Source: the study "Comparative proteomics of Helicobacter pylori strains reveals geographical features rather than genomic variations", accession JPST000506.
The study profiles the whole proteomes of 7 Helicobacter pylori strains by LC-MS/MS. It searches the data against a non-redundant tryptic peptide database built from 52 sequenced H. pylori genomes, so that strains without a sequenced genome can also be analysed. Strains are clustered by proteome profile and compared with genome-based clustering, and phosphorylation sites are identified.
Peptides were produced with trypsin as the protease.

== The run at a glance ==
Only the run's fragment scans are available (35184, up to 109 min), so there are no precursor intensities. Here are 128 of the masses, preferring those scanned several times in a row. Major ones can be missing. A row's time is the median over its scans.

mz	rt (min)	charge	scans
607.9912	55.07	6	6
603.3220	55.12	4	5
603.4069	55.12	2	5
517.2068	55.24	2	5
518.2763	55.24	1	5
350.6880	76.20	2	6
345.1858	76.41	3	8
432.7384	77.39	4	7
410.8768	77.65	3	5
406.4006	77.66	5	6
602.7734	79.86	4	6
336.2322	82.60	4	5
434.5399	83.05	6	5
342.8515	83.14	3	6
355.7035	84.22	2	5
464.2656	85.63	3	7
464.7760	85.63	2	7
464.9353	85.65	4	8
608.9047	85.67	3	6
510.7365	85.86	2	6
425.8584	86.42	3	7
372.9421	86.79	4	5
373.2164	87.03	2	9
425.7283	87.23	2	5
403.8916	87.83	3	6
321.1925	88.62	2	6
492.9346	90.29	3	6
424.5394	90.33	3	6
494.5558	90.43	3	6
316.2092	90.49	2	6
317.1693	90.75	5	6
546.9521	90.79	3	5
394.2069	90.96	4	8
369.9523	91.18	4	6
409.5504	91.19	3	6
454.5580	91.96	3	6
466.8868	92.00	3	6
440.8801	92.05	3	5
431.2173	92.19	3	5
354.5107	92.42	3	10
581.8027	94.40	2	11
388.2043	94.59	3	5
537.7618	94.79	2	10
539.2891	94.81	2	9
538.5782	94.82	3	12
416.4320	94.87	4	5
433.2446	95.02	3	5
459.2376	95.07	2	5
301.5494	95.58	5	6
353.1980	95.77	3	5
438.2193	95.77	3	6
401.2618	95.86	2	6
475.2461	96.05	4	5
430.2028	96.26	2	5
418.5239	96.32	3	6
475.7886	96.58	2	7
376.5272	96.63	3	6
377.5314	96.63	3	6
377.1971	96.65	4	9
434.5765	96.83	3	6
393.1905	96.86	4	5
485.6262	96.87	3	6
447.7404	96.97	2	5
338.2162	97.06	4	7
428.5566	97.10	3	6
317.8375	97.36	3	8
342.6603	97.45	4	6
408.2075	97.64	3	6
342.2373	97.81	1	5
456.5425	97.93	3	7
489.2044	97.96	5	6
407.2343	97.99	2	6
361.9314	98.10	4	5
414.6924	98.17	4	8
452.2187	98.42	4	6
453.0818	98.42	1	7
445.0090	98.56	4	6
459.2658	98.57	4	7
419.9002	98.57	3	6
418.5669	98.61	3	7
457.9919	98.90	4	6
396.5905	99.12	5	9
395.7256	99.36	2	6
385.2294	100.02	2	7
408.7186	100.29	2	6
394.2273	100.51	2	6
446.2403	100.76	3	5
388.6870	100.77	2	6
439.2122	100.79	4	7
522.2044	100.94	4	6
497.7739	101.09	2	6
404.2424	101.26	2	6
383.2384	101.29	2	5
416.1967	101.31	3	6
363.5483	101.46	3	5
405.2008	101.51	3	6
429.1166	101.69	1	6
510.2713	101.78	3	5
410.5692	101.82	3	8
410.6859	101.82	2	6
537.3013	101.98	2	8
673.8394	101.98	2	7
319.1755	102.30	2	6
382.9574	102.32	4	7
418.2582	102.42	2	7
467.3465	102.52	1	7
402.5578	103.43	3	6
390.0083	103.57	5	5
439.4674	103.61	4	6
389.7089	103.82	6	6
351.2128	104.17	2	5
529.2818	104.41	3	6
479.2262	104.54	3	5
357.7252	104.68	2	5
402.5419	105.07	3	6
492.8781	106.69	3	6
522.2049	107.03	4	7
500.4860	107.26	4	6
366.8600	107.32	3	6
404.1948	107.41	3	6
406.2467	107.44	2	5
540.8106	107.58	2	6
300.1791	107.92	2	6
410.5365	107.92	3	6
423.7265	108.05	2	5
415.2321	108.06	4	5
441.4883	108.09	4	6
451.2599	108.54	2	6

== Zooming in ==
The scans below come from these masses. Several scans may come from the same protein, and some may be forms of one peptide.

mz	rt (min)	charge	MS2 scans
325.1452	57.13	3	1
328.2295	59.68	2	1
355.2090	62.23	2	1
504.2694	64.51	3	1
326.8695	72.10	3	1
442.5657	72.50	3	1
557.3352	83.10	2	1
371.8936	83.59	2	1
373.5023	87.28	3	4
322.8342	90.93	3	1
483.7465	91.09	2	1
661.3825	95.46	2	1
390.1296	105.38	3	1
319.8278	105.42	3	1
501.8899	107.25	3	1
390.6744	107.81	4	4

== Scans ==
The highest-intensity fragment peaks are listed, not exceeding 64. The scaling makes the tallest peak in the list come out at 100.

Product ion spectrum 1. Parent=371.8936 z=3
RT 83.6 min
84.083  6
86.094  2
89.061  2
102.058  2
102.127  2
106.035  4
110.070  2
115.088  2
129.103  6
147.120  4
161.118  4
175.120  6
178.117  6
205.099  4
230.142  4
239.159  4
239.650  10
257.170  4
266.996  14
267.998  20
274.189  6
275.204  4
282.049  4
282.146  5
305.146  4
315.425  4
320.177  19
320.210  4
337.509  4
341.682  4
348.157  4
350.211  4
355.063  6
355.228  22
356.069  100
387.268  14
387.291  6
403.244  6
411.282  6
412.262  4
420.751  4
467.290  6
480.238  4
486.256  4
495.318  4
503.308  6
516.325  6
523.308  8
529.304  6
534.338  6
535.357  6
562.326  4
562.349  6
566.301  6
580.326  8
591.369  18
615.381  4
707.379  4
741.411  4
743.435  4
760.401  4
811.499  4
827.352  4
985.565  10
Peaks accounted for:
84.08	imm(K-NH3)
86.09	imm(L/I)
110.07	imm(H)
175.12	y1
257.17	y2-NH3
274.19	y2
282.15	b5-NH3++
387.27	y3
420.75	b7++
495.32	a4
516.33	y4-H2O
523.31	b4
534.34	y4
562.33	b5-H2O
580.33	b5
591.37	y5
985.57	y8
Best match: KRTHGFLVR
Estimated probability: 0.99
Protein: Large ribosomal subunit protein bL34 (rpmH, P66246)

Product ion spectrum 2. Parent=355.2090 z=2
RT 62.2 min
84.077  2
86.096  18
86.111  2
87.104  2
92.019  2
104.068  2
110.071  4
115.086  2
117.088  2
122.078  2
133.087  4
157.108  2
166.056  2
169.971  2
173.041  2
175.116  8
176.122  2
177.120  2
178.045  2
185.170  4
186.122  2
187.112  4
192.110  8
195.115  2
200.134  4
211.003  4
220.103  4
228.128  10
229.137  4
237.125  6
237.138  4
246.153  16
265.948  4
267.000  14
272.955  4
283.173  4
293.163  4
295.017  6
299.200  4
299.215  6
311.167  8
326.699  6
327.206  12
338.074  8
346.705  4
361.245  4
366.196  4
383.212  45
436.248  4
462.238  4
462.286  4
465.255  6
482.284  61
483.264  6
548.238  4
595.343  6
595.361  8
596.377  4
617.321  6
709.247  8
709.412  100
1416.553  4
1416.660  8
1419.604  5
Peaks accounted for:
86.10	imm(L/I)
110.07	imm(H)
157.11	y1-H2O
175.12	y1
176.12	y1 iso1
200.13	a3
228.13	b3
229.14	y2-NH3
246.15	y2
299.20	a4
326.70	y6++
327.21	b4
346.71	precursor-NH3++
366.20	y3-NH3
383.21	y3
465.26	y4-NH3
482.28	y4
595.36	y5
709.41	precursor
Best match: GGIVHAR
Estimated probability: 0.99
Protein: Acetone carboxylase subunit alpha (B0X64_08135, A0A293S2I2)

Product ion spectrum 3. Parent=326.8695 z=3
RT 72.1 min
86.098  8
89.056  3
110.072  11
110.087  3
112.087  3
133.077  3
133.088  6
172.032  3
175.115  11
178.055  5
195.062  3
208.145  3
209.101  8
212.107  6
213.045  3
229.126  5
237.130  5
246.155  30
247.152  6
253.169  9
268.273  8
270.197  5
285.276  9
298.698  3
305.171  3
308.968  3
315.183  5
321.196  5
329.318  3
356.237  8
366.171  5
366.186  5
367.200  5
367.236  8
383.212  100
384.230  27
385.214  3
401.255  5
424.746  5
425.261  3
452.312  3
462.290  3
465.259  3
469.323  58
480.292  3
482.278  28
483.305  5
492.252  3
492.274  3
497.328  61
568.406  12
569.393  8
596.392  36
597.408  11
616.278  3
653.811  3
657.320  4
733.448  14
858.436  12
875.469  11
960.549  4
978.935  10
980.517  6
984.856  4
Compared with scan 2, this peptide measures about 269.18 Da heavier. Recurring here: scan 2's y1, y2, y3 and y4. Moved by the same mass: that scan's b4 to 596.39 (b6 here).
Peaks accounted for:
86.10	imm(L/I)
110.07	imm(H)
112.09	imm(R-NH3)
175.12	y1
209.10	int(HA)
229.13	y2-NH3
246.16	y2
253.17	b2-NH3
270.20	b2
298.70	b6++
321.20	precursor-NH3+++
356.24	a4
366.19	y3-NH3
367.20	b4-NH3
367.24	b7++
383.21	y3
384.23	b4
424.75	y8-NH3++
465.26	y4-NH3
469.32	a5
480.29	b5-NH3
482.28	y4
497.33	b5
596.39	b6
733.45	b7
Best match: LRGGIVHAR
Estimated probability: 0.99
Protein: Acetone carboxylase subunit alpha (B0X64_08135, A0A293S2I2)

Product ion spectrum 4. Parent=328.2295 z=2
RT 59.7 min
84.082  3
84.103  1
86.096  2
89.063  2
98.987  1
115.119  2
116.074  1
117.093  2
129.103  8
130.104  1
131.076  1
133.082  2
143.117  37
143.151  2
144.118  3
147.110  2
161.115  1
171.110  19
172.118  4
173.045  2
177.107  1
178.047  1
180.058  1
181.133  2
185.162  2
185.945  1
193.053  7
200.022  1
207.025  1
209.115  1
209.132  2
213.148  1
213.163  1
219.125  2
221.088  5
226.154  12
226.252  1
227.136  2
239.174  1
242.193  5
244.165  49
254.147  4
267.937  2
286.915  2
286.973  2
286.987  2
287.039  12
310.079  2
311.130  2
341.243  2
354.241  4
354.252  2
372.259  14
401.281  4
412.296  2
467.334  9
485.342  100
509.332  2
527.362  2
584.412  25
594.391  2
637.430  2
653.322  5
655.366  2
Peaks accounted for: none made
Best match: unassigned

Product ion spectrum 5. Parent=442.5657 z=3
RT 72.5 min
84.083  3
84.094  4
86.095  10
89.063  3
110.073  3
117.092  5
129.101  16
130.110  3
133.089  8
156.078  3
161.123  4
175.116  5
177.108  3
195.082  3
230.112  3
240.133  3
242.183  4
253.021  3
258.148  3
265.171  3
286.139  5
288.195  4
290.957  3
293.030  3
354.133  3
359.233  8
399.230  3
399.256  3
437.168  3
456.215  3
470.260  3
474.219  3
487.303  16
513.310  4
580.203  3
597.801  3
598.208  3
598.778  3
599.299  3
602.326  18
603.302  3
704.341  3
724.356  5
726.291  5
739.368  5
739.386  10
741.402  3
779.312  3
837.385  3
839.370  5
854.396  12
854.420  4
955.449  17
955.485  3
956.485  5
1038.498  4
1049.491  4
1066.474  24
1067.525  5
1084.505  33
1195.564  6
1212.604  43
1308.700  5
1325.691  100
Peaks accounted for:
84.08	imm(K-NH3)
86.10	imm(L/I)
110.07	imm(H)
175.12	y1
177.11	b3-H2O++
240.13	int(KE-H2O)
242.18	b2
258.15	int(KE)
288.20	y2
359.23	y3
470.26	y4-NH3
474.22	int(KETD)
487.30	y4
597.80	y10-H2O++
602.33	y5
724.36	b6
739.39	y6
837.39	y7-NH3
839.37	b7
854.42	y7
955.45	y8
1038.50	b9
1066.47	y9-H2O
1084.51	y9
1195.56	y10-NH3
1212.60	y10
1325.69	precursor
Best match: IKETDHDQAIR
Estimated probability: 0.99
Protein: a variant or close relative of Neuraminyllactose-binding hemagglutinin (F7218_05985, A0A7K1P149)

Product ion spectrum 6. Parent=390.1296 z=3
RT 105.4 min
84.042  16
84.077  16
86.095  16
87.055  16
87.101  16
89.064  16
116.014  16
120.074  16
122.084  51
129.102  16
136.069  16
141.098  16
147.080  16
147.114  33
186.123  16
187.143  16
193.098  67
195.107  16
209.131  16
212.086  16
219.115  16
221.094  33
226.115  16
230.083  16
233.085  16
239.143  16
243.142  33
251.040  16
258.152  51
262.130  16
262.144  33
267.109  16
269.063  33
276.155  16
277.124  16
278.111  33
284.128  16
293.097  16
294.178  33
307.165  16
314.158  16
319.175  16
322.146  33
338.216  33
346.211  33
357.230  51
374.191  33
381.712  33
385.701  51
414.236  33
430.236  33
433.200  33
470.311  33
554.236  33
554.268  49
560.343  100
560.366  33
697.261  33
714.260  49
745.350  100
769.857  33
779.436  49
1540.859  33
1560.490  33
Peaks accounted for: none made
Best match: not identified

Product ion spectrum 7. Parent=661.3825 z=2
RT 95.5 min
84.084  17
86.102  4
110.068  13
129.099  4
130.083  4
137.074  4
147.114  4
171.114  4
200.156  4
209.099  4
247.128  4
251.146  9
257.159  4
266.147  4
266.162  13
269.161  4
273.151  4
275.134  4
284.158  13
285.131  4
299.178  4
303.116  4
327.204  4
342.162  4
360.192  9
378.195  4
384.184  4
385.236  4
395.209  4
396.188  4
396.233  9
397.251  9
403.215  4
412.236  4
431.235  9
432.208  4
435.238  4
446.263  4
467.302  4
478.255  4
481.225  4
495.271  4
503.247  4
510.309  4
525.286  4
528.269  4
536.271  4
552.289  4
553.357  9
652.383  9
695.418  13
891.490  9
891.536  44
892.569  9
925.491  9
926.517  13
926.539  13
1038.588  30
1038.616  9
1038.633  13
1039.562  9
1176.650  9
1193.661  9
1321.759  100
Peaks accounted for:
110.07	imm(H)
129.10	y1-H2O
130.08	y1-NH3
147.11	y1
266.16	y2-H2O
273.15	b3
342.16	b4-H2O
360.19	b4
397.25	y3
431.24	b5
446.26	y9++
525.29	y11++
528.27	b6
553.36	y5
652.38	precursor-H2O++
695.42	y7
891.54	y9
925.49	b11
1038.59	b12
1176.65	y13-NH3
1193.66	y13
1321.76	precursor
Best match: KGSSAPVAAGVIHK
Estimated probability: 0.99
Protein: Ribosome-binding ATPase YchF (ychF, A0A1Q9J8R5)

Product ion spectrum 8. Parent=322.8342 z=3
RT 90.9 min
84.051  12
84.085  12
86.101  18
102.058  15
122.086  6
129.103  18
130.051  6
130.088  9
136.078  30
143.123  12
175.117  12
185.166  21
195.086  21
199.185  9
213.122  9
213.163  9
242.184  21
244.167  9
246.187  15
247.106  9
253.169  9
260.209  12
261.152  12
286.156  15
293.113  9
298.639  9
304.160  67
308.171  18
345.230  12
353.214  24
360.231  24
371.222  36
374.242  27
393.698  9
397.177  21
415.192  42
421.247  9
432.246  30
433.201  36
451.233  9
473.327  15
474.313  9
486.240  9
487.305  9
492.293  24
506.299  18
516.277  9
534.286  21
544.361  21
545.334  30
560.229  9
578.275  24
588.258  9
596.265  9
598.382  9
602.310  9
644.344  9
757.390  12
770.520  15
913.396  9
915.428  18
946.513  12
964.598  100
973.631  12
Peaks accounted for:
136.08	imm(Y)
175.12	y1
242.18	b2
286.16	y2-H2O
298.64	y4++
304.16	y2
353.21	b3-H2O
371.22	b3
415.19	y3-H2O
433.20	y3
506.30	a4
516.28	b4-H2O
534.29	b4
596.27	y4
Best match: KLEYEER
Estimated probability: 0.99
Protein: Uncharacterized protein (EGW01_01220, A0A2T6WA95)
Looks chimeric with: GHIIAIGRK (3+), giving b2 195.09, b3 308.17, y3 360.23, b4 421.25, b5 492.29, y7 770.52

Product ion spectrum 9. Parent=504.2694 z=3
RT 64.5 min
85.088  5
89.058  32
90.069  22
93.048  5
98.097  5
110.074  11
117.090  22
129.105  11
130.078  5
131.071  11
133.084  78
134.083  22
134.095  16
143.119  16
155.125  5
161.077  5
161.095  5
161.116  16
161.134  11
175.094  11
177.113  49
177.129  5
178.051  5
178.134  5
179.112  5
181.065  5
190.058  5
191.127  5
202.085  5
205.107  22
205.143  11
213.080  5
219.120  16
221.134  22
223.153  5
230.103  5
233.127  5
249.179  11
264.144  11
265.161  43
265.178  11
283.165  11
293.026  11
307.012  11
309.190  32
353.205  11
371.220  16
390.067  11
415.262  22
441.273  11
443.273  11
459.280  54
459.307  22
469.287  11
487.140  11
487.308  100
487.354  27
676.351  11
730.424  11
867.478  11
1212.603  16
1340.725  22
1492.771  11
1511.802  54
Peaks accounted for:
110.07	imm(H)
129.11	y1-H2O
143.12	a1
265.16	b4++
487.35	y4
730.42	y6
867.48	y7
1212.60	y10
1340.73	y11
Best match: [Carbamidomethyl]-IKETDHDQAIRK
Estimated probability: 0.25
Other candidates: IK[Carbamidomethyl]ETDHDQAIRK (0.05); something unlisted (0.70)
Localization is not certain.
Protein: a variant or close relative of Neuraminyllactose-binding hemagglutinin (F7218_05985, A0A7K1P149), if the peptide is right

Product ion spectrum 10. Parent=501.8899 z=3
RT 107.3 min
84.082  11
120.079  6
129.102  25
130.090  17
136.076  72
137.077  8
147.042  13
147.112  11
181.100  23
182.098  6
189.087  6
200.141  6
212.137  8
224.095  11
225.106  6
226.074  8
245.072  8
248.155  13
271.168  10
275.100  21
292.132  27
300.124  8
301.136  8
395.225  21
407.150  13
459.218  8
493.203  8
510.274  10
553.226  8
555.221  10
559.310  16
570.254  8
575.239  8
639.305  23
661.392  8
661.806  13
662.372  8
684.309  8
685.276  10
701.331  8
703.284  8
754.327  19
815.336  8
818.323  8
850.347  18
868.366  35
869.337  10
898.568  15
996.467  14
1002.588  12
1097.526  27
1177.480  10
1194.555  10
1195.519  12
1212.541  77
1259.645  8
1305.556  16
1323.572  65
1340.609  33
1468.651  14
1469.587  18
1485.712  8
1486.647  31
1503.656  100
Peaks accounted for:
84.08	imm(K-NH3)
120.08	imm(F)
129.10	y1-H2O
130.09	y1-NH3
136.08	imm(Y)
137.08	imm(Y) iso1
147.11	y1
248.16	y2
275.10	b2-NH3
292.13	b2
395.23	y3
407.15	b3
459.22	int(DTKN)
510.27	y4
555.22	b9++
639.31	y5
661.81	y11-H2O++
754.33	y6
850.35	y7-H2O
868.37	y7
996.47	y8
1097.53	y9
1194.56	y10-H2O
1195.52	y10-NH3
1212.54	y10
1323.57	y11-NH3
1340.61	y11
1503.66	precursor
Best match: YQDTKNDEDFTK
Estimated probability: 0.99
Protein: Thioredoxin fold domain-containing protein (HGK51_05095, A0ABD7CDU5)

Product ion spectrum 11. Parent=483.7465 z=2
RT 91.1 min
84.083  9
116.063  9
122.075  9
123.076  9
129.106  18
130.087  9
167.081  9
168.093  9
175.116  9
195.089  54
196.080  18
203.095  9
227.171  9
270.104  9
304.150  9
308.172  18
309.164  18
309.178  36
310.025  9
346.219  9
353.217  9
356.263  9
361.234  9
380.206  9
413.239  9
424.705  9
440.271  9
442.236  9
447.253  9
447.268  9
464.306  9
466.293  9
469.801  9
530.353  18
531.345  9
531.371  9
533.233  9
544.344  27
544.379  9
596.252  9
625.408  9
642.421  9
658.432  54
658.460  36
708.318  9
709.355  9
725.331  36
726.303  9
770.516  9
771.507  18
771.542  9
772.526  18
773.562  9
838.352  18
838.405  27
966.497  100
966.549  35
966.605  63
Peaks accounted for:
175.12	y1
304.15	y2
353.22	b3-H2O
596.25	y4
725.33	y5
838.41	y6
Best match: KLEYEER
Estimated probability: 0.90
Protein: Uncharacterized protein (EGW01_01220, A0A2T6WA95)

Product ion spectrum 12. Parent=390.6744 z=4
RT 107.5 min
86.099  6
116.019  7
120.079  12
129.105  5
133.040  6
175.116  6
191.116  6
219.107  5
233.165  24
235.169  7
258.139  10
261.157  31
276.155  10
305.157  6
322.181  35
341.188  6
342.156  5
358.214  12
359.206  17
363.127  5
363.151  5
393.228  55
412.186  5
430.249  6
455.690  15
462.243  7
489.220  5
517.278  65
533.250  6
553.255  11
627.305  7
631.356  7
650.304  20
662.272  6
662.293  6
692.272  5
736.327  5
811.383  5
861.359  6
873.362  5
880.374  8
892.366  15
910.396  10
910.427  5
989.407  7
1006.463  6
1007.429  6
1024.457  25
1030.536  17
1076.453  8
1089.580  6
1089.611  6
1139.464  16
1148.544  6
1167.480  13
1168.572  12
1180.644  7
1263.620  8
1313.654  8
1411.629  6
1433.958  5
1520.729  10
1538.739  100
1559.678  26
Peaks accounted for:
120.08	imm(F)
133.04	imm(C(cam))
175.12	y1
191.12	a2
219.11	b2
305.16	a3
322.18	y2
393.23	y3
412.19	b7++
455.69	b8++
553.26	y4
650.30	y5
662.29	y11-H2O++
736.33	b6
892.37	b8-H2O
910.40	b8
989.41	b9-H2O
1007.43	b9
1139.46	a10
1167.48	b10
1559.68	precursor
Best match: FANEHHSSPC[Carbamidomethyl]AFR
Estimated probability: 0.99
Protein: a variant or close relative of 1-deoxy-D-xylulose-5-phosphate synthase (dxs, O25121)

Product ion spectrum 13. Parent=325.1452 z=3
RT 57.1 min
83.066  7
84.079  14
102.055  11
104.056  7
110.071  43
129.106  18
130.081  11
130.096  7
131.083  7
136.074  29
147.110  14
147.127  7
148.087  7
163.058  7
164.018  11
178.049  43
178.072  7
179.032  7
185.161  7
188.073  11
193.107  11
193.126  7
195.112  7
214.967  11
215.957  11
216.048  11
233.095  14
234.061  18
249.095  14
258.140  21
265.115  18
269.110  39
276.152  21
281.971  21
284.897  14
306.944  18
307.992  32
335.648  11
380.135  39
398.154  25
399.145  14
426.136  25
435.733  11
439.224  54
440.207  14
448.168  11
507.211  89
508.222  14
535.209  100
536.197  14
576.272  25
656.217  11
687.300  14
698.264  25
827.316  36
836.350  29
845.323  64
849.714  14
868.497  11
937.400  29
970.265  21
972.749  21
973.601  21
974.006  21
Peaks accounted for:
84.08	imm(K-NH3)
102.06	imm(E)
110.07	imm(H)
130.08	y1-NH3
136.07	imm(Y)
147.11	y1
258.14	y2-H2O
269.11	b2
276.15	y2
380.14	b3-H2O
398.15	b3
439.22	y3
507.21	a4
508.22	a4 iso1
535.21	b4
576.27	y4
687.30	y5-H2O
698.26	b5
827.32	b6
836.35	y6
Best match: HMEHYEK
Estimated probability: 0.99
Protein: a variant or close relative of Neuraminyllactose-binding hemagglutinin (F7218_05985, A0A7K1P149)

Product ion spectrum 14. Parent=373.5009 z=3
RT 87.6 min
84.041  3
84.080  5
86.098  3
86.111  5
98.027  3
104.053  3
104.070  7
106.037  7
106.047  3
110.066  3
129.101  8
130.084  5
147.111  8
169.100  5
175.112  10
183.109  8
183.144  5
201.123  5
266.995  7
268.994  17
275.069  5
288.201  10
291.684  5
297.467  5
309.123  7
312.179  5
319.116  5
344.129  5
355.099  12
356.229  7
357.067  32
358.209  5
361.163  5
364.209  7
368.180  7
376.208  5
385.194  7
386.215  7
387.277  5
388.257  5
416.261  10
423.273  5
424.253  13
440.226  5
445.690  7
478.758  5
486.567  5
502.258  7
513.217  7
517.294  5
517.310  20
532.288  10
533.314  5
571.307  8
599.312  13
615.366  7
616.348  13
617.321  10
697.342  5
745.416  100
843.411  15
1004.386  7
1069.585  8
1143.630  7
Peaks accounted for: none made
Best match: not identified

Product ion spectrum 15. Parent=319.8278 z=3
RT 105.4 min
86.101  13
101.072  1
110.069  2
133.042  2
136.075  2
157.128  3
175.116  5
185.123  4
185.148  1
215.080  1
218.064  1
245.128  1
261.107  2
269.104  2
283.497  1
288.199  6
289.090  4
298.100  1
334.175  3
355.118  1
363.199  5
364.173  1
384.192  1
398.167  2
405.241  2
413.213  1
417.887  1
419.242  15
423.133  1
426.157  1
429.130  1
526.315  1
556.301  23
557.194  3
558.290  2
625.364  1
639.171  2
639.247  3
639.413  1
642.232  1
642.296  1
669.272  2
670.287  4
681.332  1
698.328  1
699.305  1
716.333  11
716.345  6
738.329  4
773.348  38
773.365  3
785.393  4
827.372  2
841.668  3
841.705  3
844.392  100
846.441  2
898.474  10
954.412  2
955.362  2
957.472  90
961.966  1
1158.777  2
Peaks accounted for:
110.07	imm(H)
133.04	imm(C(cam))
157.13	a2
175.12	y1
185.12	b2
245.13	int(MI)
269.10	int(HM)
288.20	y2
289.09	int(AGC[Carbamidomethyl])
298.10	int(C[Carbamidomethyl]H)
355.12	int(GC[Carbamidomethyl]H)
419.24	y3
426.16	int(AGC[Carbamidomethyl]H)
429.13	int(C[Carbamidomethyl]HM)
556.30	y4
670.29	b6
699.31	y5-NH3
716.33	y5
773.35	y6
827.37	y7-NH3
844.39	y7
957.47	precursor
Best match: IAGC[Carbamidomethyl]HMIR
Estimated probability: 0.99
Protein: Acetone carboxylase subunit alpha (B0X64_08135, A0A293S2I2)

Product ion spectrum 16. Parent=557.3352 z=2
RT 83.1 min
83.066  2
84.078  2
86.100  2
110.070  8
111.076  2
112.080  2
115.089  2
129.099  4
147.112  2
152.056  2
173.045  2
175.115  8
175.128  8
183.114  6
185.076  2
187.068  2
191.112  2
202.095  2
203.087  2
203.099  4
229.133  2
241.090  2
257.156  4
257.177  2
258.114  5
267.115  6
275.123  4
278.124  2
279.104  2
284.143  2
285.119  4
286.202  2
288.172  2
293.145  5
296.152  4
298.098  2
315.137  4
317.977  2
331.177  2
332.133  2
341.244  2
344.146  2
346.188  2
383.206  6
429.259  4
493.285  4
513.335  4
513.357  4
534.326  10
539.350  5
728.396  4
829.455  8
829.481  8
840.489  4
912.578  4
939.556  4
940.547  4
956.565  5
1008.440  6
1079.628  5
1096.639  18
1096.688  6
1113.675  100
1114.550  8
Peaks accounted for:
84.08	imm(K-NH3)
110.07	imm(H)
175.12	y1
257.16	y2-NH3
493.29	y8++
534.33	y4
728.40	y6
829.48	y7
840.49	b7
939.56	b8
940.55	b8 iso1
Best match: KRTHGFLVR
Estimated probability: 0.90
Protein: Large ribosomal subunit protein bL34 (rpmH, P66246)

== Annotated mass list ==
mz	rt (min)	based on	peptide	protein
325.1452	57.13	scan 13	HMEHYEK	a variant or close relative of Neuraminyllactose-binding hemagglutinin (A0A7K1P149)
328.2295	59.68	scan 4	not assigned	-
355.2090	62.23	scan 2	GGIVHAR	Acetone carboxylase subunit alpha (A0A293S2I2)
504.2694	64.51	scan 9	[Carbamidomethyl]-IKETDHDQAIRK (only a guess)	a variant or close relative of Neuraminyllactose-binding hemagglutinin (A0A7K1P149), if the peptide is right
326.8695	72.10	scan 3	LRGGIVHAR	Acetone carboxylase subunit alpha (A0A293S2I2)
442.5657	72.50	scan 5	IKETDHDQAIR	a variant or close relative of Neuraminyllactose-binding hemagglutinin (A0A7K1P149)
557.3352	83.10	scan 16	KRTHGFLVR	rpmH
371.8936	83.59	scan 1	KRTHGFLVR	rpmH
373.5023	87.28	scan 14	not assigned	-
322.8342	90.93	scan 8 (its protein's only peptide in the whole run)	KLEYEER	Uncharacterized protein (A0A2T6WA95) (rests on one peptide)
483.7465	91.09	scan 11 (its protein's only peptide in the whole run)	KLEYEER	Uncharacterized protein (A0A2T6WA95) (rests on one peptide)
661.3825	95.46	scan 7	KGSSAPVAAGVIHK	ychF
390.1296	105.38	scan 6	not assigned	-
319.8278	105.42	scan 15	IAGC[Carbamidomethyl]HMIR	Acetone carboxylase subunit alpha (A0A293S2I2)
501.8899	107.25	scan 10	YQDTKNDEDFTK	Thioredoxin fold domain-containing protein (A0ABD7CDU5)
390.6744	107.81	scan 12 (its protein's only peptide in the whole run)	FANEHHSSPC[Carbamidomethyl]AFR	a variant or close relative of dxs (rests on one peptide)

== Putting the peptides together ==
- Scans 2, 3 and 15: 3 peptides of Acetone carboxylase subunit alpha (B0X64_08135, A0A293S2I2). These scans cover residues 51-59 and 225-232 of its 765 residues.
- Scans 5 and 13: 2 peptides of Neuraminyllactose-binding hemagglutinin (F7218_05985, A0A7K1P149) or of its close relatives. Scan 9 may belong here too.